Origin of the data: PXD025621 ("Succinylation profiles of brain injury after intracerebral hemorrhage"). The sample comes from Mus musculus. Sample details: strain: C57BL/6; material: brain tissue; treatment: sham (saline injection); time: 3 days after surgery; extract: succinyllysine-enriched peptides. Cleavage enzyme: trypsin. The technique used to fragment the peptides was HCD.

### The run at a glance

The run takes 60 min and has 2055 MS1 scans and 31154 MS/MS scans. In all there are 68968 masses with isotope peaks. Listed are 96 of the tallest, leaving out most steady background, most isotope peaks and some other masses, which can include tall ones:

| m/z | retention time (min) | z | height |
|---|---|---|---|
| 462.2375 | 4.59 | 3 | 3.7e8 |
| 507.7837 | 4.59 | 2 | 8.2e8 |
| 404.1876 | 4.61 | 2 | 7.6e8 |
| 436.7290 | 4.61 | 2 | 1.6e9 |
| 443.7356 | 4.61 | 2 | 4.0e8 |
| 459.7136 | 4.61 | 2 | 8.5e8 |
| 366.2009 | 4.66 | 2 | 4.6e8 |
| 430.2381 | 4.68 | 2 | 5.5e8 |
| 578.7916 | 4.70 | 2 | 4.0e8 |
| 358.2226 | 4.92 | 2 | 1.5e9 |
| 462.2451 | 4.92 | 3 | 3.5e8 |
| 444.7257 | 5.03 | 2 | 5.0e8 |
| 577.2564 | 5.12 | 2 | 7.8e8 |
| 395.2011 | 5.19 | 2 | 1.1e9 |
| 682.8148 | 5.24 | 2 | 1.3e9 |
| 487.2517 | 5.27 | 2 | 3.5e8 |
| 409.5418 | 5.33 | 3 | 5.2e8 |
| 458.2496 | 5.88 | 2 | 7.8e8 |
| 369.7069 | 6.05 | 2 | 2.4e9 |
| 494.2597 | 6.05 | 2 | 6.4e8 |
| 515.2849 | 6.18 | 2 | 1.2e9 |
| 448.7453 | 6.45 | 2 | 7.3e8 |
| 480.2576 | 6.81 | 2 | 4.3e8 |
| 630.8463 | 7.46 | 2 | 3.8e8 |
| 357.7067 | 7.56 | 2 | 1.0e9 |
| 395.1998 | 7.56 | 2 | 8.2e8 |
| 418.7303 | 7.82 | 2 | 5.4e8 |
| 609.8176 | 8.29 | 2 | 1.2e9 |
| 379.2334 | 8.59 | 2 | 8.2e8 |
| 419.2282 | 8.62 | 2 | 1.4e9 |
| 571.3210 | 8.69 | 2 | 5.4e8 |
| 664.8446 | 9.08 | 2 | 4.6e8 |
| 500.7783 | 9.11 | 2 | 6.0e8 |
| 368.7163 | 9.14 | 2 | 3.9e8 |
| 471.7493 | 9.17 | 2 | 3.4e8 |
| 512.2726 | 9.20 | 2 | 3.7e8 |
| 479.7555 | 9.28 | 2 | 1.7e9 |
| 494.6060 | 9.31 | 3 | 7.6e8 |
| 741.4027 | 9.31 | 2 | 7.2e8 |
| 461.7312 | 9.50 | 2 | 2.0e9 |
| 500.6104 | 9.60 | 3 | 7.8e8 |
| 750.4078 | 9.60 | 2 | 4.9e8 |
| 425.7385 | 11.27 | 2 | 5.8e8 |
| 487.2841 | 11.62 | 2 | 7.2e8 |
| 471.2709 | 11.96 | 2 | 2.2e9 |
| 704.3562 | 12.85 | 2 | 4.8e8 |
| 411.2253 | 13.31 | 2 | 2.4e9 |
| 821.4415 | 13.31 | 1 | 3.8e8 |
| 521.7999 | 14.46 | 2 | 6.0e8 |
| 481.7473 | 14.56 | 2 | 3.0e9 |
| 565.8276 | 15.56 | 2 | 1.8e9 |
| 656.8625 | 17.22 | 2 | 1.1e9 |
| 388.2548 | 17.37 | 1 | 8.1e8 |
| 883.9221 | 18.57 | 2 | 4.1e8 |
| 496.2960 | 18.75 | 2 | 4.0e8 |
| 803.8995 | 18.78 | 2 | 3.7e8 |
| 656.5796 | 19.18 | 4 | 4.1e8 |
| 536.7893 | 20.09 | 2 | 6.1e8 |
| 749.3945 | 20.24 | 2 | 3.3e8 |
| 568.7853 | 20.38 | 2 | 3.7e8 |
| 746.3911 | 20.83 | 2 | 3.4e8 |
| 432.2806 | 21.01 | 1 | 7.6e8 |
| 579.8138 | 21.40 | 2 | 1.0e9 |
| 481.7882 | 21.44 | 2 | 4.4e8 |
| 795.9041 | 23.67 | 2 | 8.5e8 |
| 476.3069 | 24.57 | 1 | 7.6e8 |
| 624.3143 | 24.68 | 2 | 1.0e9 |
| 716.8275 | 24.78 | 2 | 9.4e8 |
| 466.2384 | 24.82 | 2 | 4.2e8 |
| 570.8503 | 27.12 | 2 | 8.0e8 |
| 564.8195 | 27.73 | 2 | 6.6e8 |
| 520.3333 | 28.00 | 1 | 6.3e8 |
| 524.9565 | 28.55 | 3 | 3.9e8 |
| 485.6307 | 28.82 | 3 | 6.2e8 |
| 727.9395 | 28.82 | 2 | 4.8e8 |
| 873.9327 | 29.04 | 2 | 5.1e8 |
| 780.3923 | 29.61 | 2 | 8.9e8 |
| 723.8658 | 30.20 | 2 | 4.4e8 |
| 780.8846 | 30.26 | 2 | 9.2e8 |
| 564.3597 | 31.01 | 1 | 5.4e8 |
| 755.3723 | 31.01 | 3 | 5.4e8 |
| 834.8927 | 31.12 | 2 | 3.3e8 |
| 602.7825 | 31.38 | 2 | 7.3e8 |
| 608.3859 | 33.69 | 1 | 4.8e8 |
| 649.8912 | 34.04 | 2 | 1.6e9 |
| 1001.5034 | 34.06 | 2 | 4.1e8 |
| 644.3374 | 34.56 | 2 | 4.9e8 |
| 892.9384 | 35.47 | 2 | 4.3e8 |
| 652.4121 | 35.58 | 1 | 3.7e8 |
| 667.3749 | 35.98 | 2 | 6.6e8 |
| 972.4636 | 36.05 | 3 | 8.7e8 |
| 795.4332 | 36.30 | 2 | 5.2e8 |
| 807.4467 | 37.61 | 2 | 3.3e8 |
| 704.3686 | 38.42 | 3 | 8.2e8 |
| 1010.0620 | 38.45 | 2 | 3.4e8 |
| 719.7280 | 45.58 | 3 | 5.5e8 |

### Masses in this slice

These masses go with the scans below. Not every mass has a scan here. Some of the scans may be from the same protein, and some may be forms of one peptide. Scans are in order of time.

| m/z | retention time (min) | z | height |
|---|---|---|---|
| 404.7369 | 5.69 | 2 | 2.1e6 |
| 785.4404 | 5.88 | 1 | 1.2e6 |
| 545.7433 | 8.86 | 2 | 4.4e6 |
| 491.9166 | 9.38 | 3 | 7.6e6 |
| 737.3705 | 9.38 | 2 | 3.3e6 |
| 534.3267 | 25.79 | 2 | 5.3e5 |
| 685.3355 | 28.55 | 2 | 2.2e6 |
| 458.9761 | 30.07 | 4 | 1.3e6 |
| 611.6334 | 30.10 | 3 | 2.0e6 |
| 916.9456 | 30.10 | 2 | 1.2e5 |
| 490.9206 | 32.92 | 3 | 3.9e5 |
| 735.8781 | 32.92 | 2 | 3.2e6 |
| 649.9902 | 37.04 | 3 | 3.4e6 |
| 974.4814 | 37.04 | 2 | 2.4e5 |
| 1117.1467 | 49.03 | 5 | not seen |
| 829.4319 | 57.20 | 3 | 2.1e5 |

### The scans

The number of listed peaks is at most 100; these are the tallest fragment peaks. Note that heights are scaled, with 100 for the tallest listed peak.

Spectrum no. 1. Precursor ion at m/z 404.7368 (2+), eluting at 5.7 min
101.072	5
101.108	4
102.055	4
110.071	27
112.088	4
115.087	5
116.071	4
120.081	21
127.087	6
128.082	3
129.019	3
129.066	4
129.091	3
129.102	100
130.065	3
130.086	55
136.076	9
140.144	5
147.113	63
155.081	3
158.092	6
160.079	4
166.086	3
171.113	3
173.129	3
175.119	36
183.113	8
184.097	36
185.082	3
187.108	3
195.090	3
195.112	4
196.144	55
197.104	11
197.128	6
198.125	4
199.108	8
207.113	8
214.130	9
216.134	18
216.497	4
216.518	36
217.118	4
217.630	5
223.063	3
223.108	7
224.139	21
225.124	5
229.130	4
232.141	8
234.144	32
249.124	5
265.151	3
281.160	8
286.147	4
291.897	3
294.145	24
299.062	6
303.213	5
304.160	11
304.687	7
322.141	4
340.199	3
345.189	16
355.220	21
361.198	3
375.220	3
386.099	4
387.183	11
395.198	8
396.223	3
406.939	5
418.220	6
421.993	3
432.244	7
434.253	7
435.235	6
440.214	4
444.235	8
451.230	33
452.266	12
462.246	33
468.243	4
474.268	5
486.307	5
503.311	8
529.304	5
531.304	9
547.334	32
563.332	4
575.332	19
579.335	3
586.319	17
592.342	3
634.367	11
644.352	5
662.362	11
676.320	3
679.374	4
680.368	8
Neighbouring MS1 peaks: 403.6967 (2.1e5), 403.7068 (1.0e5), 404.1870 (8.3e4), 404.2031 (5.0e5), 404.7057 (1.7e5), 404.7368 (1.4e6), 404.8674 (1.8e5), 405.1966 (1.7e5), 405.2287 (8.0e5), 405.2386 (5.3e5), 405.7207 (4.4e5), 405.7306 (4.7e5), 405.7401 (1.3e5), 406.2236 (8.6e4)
Peaks accounted for:
  147.113 y1
  234.144 y2
  214.130 b2
  361.198 b3
  462.246 b4
  575.332 b5
  662.362 b6
  129.102 y1-H2O
  130.086 y1-NH3
  216.134 y2-H2O
  217.118 y2-NH3
  197.104 b2-NH3
  444.235 b4-H2O
  644.352 b6-H2O
  434.253 a4
  547.334 a5
  634.367 a6
  396.223 precursor-NH3++
  101.108 imm. K
  112.088 imm. R-NH3
  120.081 imm. F
Ranking:
1. GRFTISK	0.75

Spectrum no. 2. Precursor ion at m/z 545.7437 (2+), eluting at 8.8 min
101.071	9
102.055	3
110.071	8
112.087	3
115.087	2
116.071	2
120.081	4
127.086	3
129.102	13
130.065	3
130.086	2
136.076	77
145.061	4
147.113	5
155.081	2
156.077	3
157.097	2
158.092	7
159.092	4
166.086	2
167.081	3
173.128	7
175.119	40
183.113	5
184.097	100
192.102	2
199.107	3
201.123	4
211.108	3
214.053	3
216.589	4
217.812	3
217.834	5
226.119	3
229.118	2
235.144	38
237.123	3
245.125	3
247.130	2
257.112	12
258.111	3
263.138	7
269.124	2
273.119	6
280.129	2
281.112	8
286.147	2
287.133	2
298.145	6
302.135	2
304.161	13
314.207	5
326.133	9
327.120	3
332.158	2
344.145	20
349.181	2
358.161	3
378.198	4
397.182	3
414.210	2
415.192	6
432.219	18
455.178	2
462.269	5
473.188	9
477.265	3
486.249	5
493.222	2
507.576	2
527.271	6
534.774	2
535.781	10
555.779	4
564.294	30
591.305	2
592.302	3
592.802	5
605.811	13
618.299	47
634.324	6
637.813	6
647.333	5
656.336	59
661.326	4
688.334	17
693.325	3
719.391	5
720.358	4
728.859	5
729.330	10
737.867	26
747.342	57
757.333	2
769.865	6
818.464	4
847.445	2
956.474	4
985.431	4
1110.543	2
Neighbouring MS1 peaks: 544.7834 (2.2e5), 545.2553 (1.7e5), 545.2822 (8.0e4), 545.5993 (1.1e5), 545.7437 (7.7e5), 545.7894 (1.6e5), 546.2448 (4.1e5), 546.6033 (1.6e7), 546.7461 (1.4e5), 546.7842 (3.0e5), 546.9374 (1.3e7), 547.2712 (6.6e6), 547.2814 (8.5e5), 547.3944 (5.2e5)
Peaks accounted for:
  175.119 y1
  304.161 y2
  432.219 y3
  618.299 y4
  747.342 y5
  344.145 b2
  473.188 b3
  158.092 y1-NH3
  286.147 y2-H2O
  287.133 y2-NH3
  414.210 y3-H2O
  415.192 y3-NH3
  729.330 y5-H2O
  326.133 b2-H2O
  327.120 b2-NH3
  455.178 b3-H2O
  101.071 imm. Q
  102.055 imm. E
  112.087 imm. R-NH3
  159.092 imm. W
Ranking:
1. DK[+100.0160]EWQER	0.99
From: Protein NipSnap homolog 3B (Nipsnap3b, Q9CQE1)

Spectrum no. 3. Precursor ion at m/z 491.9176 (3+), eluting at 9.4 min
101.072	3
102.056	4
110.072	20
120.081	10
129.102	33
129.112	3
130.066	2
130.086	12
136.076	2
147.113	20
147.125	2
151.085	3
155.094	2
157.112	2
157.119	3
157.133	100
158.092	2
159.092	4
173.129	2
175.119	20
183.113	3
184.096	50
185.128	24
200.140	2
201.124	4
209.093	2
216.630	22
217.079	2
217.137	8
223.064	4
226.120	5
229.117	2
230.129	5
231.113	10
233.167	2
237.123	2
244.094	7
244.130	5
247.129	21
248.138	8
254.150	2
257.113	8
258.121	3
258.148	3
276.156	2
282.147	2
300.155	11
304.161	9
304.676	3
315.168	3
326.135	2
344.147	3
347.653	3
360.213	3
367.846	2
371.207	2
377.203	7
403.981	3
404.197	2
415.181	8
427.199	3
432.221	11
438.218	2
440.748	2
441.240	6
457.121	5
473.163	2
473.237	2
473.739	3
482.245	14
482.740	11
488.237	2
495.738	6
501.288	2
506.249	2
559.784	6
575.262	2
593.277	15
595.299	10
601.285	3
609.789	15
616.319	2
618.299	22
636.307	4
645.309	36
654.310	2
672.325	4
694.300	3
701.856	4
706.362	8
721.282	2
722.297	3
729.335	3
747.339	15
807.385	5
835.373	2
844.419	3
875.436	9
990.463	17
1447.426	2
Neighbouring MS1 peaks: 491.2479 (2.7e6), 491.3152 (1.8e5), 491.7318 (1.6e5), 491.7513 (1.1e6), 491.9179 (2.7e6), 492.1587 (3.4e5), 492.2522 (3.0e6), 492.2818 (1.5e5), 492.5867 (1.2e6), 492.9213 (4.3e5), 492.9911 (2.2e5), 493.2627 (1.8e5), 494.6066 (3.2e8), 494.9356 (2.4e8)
Relative to scan 2, the neutral mass is about 383.26 Da heavier. Shared peaks include scan 2's y1, y2, y3, y4 and y5.
Peaks accounted for:
  175.119 y1
  304.161 y2
  432.221 y3
  618.299 y4
  747.339 y5
  875.436 y6
  438.218 y6++
  990.463 y7
  495.738 y7++
  609.789 y8++
  645.309 y9++
  701.856 y10++
  185.128 b2
  300.155 b5++
  158.092 y1-NH3
  729.335 y5-H2O
  636.307 y9-H2O++
  157.133 a2
  244.130 int. DK
  344.147 int. K[+100.0160]D
  415.181 int. AK[+100.0160]D
  601.285 int. K[+100.0160]DKE
  101.072 imm. Q
  102.056 imm. E
  129.112 imm. R
  159.092 imm. W
Ranking:
1. ALAK[+100.0160]DKEWQER	0.99
From: Protein NipSnap homolog 3B (Nipsnap3b, Q9CQE1)

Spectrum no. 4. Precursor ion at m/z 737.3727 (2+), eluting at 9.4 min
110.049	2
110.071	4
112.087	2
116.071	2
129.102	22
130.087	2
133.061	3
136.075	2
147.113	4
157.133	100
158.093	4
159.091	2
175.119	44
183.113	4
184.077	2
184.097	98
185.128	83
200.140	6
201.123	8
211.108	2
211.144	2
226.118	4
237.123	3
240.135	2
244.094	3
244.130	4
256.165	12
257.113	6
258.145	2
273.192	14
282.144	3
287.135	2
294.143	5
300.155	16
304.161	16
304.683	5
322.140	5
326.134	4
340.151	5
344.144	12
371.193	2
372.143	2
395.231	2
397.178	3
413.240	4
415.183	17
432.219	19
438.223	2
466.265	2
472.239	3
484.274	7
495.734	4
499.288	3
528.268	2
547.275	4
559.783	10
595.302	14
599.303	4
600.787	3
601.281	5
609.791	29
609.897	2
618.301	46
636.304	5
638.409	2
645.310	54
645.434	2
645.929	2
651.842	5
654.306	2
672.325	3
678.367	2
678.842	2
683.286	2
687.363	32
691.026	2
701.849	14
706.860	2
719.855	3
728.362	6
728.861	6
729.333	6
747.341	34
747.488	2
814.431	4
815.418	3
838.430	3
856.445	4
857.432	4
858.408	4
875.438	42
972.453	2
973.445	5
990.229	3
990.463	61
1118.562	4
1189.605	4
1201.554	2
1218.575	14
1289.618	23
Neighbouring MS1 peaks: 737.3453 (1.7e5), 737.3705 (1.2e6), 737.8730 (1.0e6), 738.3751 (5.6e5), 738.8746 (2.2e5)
The same neutral mass as scan 3, at another charge and at about the same time. The peaks in common include that scan's y5, y6, y6++, y7, y7++, y8++, y9++ and y10++.
Peaks accounted for:
  175.119 y1
  304.161 y2
  432.219 y3
  618.301 y4
  747.341 y5
  875.438 y6
  438.223 y6++
  990.463 y7
  495.734 y7++
  1218.575 y8
  609.791 y8++
  1289.618 y9
  645.310 y9++
  701.849 y10++
  185.128 b2
  256.165 b3
  484.274 b4
  599.303 b5
  300.155 b5++
  856.445 b7
  158.093 y1-NH3
  287.135 y2-NH3
  729.333 y5-H2O
  857.432 y6-H2O
  858.408 y6-NH3
  972.453 y7-H2O
  973.445 y7-NH3
  1201.554 y8-NH3
  600.787 y8-H2O++
  636.304 y9-H2O++
  466.265 b4-H2O
  838.430 b7-H2O
  157.133 a2
  728.362 precursor-H2O++
  728.861 precursor-NH3++
  240.135 int. KE-H2O
  244.130 int. DK
  258.145 int. KE
  344.144 int. K[+100.0160]D
  413.240 int. LAK[+100.0160]
  415.183 int. AK[+100.0160]D
  472.239 int. K[+100.0160]DK
  528.268 int. LAK[+100.0160]D
  601.281 int. K[+100.0160]DKE
  112.087 imm. R-NH3
  159.091 imm. W
Ranking:
1. ALAK[+100.0160]DKEWQER	0.99
From: Protein NipSnap homolog 3B (Nipsnap3b, Q9CQE1)

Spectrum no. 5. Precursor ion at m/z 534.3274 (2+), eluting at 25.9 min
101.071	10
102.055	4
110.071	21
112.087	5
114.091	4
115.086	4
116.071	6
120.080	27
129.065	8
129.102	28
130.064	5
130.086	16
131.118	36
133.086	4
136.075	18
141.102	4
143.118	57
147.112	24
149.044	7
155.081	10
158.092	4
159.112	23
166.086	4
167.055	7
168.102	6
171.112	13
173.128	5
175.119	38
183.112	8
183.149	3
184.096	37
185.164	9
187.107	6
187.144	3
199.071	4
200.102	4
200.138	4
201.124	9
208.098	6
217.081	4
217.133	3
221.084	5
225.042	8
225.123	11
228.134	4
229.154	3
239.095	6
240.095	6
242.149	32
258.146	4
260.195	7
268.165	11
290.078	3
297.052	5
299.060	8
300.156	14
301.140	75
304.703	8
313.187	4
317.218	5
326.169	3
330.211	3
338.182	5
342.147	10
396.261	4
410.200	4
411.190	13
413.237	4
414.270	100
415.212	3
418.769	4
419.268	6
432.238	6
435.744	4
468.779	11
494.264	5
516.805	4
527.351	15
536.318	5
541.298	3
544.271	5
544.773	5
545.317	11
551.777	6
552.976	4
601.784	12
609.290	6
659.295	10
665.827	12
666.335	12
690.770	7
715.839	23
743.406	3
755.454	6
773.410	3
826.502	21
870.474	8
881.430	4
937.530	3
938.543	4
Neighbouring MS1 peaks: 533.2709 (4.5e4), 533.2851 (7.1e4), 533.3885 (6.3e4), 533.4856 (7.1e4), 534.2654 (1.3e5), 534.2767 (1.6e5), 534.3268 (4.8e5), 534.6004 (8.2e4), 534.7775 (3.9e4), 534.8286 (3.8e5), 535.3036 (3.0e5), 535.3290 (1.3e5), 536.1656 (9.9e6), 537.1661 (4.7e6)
Peaks accounted for:
  147.112 y1
  260.195 y2
  317.218 y3
  414.270 y4
  527.351 y5
  755.454 y6
  826.502 y7
  242.149 b2
  313.187 b3
  541.298 b4
  129.102 y1-H2O
  130.086 y1-NH3
  396.261 y4-H2O
  937.530 y8-NH3
  225.123 b2-NH3
  268.165 int. IPG
  413.237 int. AK[+100.0160]I
  101.071 imm. Q
Ranking:
1. IQAK[+100.0160]IPGLK	0.99
From: Reticulon-4 (Rtn4, Q99P72)

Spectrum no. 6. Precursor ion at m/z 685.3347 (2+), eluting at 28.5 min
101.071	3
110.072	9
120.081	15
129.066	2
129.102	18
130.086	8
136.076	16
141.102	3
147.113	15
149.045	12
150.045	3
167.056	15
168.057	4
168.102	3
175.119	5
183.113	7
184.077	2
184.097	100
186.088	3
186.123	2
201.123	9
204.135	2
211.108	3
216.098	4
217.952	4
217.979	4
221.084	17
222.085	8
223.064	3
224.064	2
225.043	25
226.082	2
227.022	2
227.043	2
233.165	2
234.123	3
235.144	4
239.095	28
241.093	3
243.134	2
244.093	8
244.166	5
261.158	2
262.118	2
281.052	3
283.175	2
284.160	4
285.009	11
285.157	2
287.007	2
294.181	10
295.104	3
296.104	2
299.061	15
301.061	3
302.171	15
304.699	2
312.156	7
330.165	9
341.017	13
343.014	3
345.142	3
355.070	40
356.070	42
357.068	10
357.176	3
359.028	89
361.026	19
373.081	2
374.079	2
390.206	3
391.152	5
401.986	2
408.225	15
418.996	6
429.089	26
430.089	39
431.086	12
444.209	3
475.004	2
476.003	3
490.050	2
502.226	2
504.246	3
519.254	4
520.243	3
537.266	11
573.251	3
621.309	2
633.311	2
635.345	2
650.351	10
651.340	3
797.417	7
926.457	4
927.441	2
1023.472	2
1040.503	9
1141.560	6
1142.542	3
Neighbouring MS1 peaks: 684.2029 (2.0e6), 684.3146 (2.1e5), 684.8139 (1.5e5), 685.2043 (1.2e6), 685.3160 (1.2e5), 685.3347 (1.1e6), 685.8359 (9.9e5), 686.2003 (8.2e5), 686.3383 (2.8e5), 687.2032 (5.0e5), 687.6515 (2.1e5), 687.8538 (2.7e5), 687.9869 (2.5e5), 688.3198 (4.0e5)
Peaks accounted for:
  147.113 y1
  294.181 y2
  408.225 y3
  537.266 y4
  650.351 y5
  797.417 y6
  926.457 y7
  1040.503 y8
  1141.560 y9
  330.165 b2
  444.209 b3
  573.251 b4
  129.102 y1-H2O
  130.086 y1-NH3
  519.254 y4-H2O
  520.243 y4-NH3
  390.206 y6-H2O++
  1023.472 y8-NH3
  312.156 b2-H2O
  201.123 a1
  302.171 a2
  120.081 imm. F
Ranking:
1. K[+100.0160]TNEFLENFK	0.90
From: Protein NipSnap homolog 3B (Nipsnap3b, Q9CQE1)

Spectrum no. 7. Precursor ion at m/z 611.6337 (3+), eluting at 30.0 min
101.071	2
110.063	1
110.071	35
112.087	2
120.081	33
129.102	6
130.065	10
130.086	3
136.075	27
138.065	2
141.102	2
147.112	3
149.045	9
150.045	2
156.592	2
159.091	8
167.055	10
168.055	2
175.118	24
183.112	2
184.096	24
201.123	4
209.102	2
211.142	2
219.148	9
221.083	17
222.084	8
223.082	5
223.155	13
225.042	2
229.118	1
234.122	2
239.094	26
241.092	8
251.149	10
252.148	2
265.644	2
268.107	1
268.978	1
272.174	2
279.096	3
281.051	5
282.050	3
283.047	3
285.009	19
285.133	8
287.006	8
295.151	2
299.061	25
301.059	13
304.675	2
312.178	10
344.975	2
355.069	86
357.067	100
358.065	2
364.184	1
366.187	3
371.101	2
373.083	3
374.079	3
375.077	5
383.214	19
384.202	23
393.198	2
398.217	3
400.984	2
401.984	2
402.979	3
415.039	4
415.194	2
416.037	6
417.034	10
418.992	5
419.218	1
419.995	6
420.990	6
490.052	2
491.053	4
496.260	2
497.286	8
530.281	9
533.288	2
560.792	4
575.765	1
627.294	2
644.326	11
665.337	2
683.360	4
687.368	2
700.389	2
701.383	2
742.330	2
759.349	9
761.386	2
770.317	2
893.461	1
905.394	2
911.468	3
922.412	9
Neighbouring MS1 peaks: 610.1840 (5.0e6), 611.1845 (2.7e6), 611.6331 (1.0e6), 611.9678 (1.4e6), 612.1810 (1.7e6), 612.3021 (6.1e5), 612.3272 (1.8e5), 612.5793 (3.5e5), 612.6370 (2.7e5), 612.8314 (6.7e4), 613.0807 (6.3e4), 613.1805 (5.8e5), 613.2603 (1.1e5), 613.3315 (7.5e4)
Peaks accounted for:
  175.118 y1
  312.178 y2
  156.592 y2++
  383.214 y3
  530.281 y4
  265.644 y4++
  644.326 y5
  759.349 y6
  922.412 y7
  575.765 y8++
  384.202 b3
  497.286 b4
  683.360 b5
  911.468 b6
  295.151 y2-NH3
  627.294 y5-NH3
  742.330 y6-NH3
  905.394 y7-NH3
  366.187 b3-H2O
  893.461 b6-H2O
  219.148 a2
  398.217 int. FHI
  665.337 int. HIWK[+100.0160]
  110.071 imm. H
  112.087 imm. R-NH3
  120.081 imm. F
  136.075 imm. Y
  159.091 imm. W
Ranking:
1. VFHIWK[+100.0160]YDNFAHR	0.99
From: Protein NipSnap homolog 3B (Nipsnap3b, Q9CQE1)

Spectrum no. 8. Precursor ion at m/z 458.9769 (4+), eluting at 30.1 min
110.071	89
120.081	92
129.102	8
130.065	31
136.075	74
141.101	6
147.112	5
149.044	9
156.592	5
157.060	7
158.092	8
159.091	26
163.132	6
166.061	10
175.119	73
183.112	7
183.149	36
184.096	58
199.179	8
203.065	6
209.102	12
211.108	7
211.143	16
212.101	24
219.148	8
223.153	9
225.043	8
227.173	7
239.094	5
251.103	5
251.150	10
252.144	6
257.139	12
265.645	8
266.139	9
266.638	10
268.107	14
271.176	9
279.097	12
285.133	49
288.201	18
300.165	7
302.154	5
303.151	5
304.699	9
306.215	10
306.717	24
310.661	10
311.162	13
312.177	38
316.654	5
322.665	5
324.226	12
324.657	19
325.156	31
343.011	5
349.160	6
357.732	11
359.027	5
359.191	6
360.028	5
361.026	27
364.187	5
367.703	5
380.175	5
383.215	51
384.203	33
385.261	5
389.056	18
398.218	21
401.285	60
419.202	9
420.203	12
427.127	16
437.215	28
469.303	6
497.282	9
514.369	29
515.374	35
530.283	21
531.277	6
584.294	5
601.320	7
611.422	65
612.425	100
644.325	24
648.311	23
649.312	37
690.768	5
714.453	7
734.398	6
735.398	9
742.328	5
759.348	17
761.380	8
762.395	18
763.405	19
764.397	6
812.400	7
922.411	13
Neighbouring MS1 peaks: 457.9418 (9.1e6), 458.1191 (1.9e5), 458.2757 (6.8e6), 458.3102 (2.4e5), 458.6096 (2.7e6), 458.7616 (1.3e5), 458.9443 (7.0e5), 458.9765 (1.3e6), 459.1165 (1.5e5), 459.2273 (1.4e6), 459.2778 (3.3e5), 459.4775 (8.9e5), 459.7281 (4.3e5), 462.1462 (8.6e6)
The same neutral mass as scan 7, in a different charge state and at about the same time. The peaks in common include that scan's y2, y2++, y3, y4, y4++, y5, y6 and y7.
Peaks accounted for:
  175.119 y1
  312.177 y2
  156.592 y2++
  383.215 y3
  530.283 y4
  265.645 y4++
  644.325 y5
  322.665 y5++
  759.348 y6
  380.175 y6++
  922.411 y7
  384.203 b3
  497.282 b4
  158.092 y1-NH3
  742.328 y6-NH3
  219.148 a2
  398.218 int. FHI
  584.294 int. FHIW
  110.071 imm. H
  120.081 imm. F
  136.075 imm. Y
  159.091 imm. W
Ranking:
1. VFHIWK[+100.0160]YDNFAHR	0.99
From: Protein NipSnap homolog 3B (Nipsnap3b, Q9CQE1)

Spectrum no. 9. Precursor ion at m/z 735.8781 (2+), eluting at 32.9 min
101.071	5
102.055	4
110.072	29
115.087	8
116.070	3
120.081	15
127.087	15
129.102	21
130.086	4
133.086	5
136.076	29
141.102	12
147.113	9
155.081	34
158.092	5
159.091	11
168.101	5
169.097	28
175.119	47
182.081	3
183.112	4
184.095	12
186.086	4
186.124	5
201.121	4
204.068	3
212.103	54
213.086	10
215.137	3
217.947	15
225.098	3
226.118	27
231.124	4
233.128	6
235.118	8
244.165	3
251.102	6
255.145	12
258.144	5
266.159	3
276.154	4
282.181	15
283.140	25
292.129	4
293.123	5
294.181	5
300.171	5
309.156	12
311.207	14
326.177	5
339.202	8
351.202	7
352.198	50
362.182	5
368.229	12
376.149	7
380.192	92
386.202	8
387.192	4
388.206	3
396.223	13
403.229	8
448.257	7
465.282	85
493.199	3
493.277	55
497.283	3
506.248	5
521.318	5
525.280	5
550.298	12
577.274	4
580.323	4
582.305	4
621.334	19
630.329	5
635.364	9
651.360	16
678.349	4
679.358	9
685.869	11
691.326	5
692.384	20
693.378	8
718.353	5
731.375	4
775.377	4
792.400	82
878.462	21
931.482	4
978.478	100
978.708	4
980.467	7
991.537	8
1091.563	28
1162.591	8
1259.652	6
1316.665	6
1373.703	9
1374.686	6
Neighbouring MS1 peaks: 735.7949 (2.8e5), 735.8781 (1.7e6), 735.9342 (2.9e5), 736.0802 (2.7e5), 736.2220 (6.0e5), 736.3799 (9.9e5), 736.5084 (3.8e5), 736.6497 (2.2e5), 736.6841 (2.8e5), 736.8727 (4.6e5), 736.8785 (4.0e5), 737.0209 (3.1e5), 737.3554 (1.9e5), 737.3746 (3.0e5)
Peaks accounted for:
  175.119 y1
  403.229 y2
  550.298 y3
  621.334 y4
  792.400 y6
  978.478 y7
  1091.563 y8
  1162.591 y9
  1259.652 y10
  630.329 y10++
  1316.665 y11
  1373.703 y12
  155.081 b2
  212.103 b3
  309.156 b4
  380.192 b5
  493.277 b6
  679.358 b7
  158.092 y1-NH3
  386.202 y2-NH3
  718.353 y5-NH3
  775.377 y6-NH3
  362.182 b5-H2O
  127.087 a2
  352.198 a5
  465.282 a6
  651.360 a7
  141.102 int. PA-CO
  169.097 int. PA
  186.086 int. NA
  226.118 int. GPA
  282.181 int. PAL
  283.140 int. GGPA
  300.171 int. LW
  339.202 int. GPAL
  525.280 int. PALWG
  120.081 imm. F
  159.091 imm. W
Ranking:
1. PGGPALWGNAFK[+100.0160]R	0.90
From: Protein NipSnap homolog 3B (Nipsnap3b, Q9CQE1)

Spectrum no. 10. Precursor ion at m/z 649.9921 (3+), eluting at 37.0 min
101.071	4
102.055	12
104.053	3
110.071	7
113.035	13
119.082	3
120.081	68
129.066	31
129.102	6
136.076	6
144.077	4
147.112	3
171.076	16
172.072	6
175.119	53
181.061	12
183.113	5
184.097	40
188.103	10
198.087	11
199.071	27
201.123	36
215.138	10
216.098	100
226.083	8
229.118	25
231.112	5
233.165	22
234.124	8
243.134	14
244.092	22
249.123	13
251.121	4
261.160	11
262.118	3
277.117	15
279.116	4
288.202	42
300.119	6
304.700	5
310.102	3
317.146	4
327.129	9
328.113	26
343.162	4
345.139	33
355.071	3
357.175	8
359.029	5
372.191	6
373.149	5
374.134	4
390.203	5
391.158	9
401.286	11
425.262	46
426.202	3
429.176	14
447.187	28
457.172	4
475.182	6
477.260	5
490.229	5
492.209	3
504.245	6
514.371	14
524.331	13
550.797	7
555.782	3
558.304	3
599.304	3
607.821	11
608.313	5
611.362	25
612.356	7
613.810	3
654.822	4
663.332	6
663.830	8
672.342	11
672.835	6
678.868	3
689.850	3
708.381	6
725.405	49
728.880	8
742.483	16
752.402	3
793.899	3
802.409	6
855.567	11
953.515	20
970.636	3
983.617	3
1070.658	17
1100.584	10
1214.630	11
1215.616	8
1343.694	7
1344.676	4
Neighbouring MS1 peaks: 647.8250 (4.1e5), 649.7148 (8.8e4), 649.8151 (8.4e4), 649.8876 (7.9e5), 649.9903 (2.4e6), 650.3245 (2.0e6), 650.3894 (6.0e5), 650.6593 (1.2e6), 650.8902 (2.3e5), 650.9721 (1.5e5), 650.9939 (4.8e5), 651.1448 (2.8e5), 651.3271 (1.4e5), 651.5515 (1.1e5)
Peaks accounted for:
  175.119 y1
  288.202 y2
  425.262 y3
  524.331 y4
  611.362 y5
  725.405 y6
  953.515 y7
  477.260 y7++
  1100.584 y8
  550.797 y8++
  1214.630 y9
  607.821 y9++
  672.342 y10++
  728.880 y11++
  802.409 y12++
  216.098 b2
  345.139 b3
  492.209 b4
  708.381 y6-NH3
  599.304 y9-NH3++
  663.332 y10-H2O++
  663.830 y10-NH3++
  793.899 y12-NH3++
  198.087 b2-H2O
  199.071 b2-NH3
  327.129 b3-H2O
  328.113 b3-NH3
  475.182 b4-NH3
  188.103 a2
  317.146 a3
  215.138 int. LE-CO
  226.083 int. NE-H2O
  233.165 int. FL-CO
  234.124 int. NF-CO
  243.134 int. LE
  244.092 int. NE
  249.123 int. EF-CO
  261.160 int. FL
  262.118 int. NF
  277.117 int. EF
  343.162 int. K[+100.0160]N
  357.175 int. LEN
  372.191 int. EFL-H2O
  373.149 int. NEF-H2O
  390.203 int. EFL
  391.158 int. NEF
  490.229 int. NFK[+100.0160]
  504.245 int. NEFL
  102.055 imm. E
  110.071 imm. H
  120.081 imm. F
Ranking:
1. TNEFLENFK[+100.0160]NSVHLR	0.99
From: Protein NipSnap homolog 3B (Nipsnap3b, Q9CQE1)

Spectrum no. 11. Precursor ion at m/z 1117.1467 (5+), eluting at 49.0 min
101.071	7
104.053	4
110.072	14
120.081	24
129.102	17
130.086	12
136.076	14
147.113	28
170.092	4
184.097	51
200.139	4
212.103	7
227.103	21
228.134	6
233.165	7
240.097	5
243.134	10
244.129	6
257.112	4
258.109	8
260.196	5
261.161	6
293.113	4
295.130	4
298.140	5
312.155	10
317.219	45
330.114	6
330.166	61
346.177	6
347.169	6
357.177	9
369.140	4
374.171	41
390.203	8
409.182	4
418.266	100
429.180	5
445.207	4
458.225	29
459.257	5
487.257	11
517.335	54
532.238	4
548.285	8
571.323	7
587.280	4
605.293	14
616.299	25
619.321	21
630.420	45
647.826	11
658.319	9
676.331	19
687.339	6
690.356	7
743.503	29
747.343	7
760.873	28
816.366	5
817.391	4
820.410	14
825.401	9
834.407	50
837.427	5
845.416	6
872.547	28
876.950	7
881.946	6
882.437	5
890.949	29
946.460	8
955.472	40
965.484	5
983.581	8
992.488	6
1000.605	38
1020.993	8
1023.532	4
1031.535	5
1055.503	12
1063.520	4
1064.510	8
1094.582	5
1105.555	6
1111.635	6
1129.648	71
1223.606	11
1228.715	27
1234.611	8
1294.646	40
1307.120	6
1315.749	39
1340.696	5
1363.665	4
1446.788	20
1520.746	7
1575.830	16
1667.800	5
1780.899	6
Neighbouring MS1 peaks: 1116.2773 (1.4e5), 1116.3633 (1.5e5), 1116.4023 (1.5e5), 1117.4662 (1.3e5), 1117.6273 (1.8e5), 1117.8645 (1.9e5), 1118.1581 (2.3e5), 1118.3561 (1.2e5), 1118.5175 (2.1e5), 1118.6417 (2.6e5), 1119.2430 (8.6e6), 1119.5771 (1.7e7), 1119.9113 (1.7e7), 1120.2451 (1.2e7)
Peaks accounted for: none made
Ranking: none found

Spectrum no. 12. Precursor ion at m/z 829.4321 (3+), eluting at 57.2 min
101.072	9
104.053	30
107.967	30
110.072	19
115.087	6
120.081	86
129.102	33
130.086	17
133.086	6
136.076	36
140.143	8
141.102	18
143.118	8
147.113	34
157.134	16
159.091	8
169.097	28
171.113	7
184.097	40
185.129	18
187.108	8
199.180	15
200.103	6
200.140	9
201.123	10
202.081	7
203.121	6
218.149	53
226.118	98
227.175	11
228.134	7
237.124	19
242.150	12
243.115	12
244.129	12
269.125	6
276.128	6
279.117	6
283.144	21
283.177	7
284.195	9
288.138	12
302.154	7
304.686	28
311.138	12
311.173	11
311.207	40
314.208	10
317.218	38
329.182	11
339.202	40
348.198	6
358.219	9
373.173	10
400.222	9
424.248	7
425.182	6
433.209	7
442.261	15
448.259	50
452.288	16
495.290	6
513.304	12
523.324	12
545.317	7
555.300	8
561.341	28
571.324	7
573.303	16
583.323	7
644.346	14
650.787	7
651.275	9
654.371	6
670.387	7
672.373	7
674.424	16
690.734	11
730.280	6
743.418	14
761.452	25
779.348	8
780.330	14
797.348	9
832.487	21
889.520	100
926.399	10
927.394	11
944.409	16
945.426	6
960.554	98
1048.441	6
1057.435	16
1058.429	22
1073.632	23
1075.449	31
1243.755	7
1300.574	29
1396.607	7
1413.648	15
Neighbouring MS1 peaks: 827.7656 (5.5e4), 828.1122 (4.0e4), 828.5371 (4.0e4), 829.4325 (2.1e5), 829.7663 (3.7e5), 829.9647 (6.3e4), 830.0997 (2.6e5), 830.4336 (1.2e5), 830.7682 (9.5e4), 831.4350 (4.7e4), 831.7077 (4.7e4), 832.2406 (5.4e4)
Peaks accounted for:
  147.113 y1
  218.149 y2
  317.218 y3
  448.259 y4
  561.341 y5
  674.424 y6
  761.452 y7
  832.487 y8
  889.520 y9
  960.554 y10
  1073.632 y11
  1243.755 y13
  311.138 b2
  425.182 b3
  797.348 b6
  944.409 b7
  1075.449 b8
  1300.574 b11
  650.787 b11++
  1413.648 b12
  129.102 y1-H2O
  130.086 y1-NH3
  200.140 y2-H2O
  201.123 y2-NH3
  779.348 b6-H2O
  780.330 b6-NH3
  926.399 b7-H2O
  927.394 b7-NH3
  1057.435 b8-H2O
  1058.429 b8-NH3
  1396.607 b12-NH3
  283.144 a2
  141.102 int. PA-CO
  143.118 int. GL-CO
  157.134 int. IA-CO
  169.097 int. PA
  171.113 int. GL
  185.129 int. IA
  199.180 int. LI-CO
  200.103 int. AGA
  202.081 int. NS
  226.118 int. PAG
  227.175 int. LI
  242.150 int. AGL
  279.117 int. FM
  284.195 int. GLI
  302.154 int. MVA
  314.208 int. SLL
  329.182 int. GASL
  339.202 int. PAGL
  373.173 int. SGK[+100.0160]
  433.209 int. GK[+100.0160]F
  452.288 int. PAGLI
  523.324 int. PAGLIA
  104.053 imm. M
  120.081 imm. F
  136.076 imm. Y
Ranking:
1. FYNSGK[+100.0160]FMPAGLIAGASLLMVAK	0.99
From: Transmembrane protein 14C (Tmem14c, Q9CQN6)

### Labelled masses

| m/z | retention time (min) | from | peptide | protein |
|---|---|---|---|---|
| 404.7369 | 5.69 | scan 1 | GRFTISK (uncertain) | - |
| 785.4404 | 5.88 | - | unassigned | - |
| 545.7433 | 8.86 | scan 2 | DK[+100.0160]EWQER | Nipsnap3b |
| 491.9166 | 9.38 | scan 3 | ALAK[+100.0160]DKEWQER | Nipsnap3b |
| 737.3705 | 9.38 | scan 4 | ALAK[+100.0160]DKEWQER | Nipsnap3b |
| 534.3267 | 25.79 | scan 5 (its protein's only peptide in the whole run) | IQAK[+100.0160]IPGLK | Rtn4 (rests on one peptide) |
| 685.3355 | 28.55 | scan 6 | K[+100.0160]TNEFLENFK | Nipsnap3b |
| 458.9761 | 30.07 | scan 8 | VFHIWK[+100.0160]YDNFAHR | Nipsnap3b |
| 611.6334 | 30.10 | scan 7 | VFHIWK[+100.0160]YDNFAHR | Nipsnap3b |
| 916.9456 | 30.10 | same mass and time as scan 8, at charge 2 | VFHIWK[+100.0160]YDNFAHR | Nipsnap3b |
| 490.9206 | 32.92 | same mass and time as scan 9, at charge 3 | PGGPALWGNAFK[+100.0160]R | Nipsnap3b |
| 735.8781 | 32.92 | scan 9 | PGGPALWGNAFK[+100.0160]R | Nipsnap3b |
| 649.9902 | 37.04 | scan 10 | TNEFLENFK[+100.0160]NSVHLR | Nipsnap3b |
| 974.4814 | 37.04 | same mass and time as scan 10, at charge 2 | TNEFLENFK[+100.0160]NSVHLR | Nipsnap3b |
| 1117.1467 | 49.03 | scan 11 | unassigned | - |
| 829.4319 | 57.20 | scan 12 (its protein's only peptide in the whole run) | FYNSGK[+100.0160]FMPAGLIAGASLLMVAK | Tmem14c (rests on one peptide) |

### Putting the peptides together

- Scans 2, 3, 4, 6, 7, 8, 9 and 10: 6 peptides of Protein NipSnap homolog 3B (Nipsnap3b, Q9CQE1). These scans cover residues 48-63, 84-96, 102-112 and 155-167 of its 247 residues.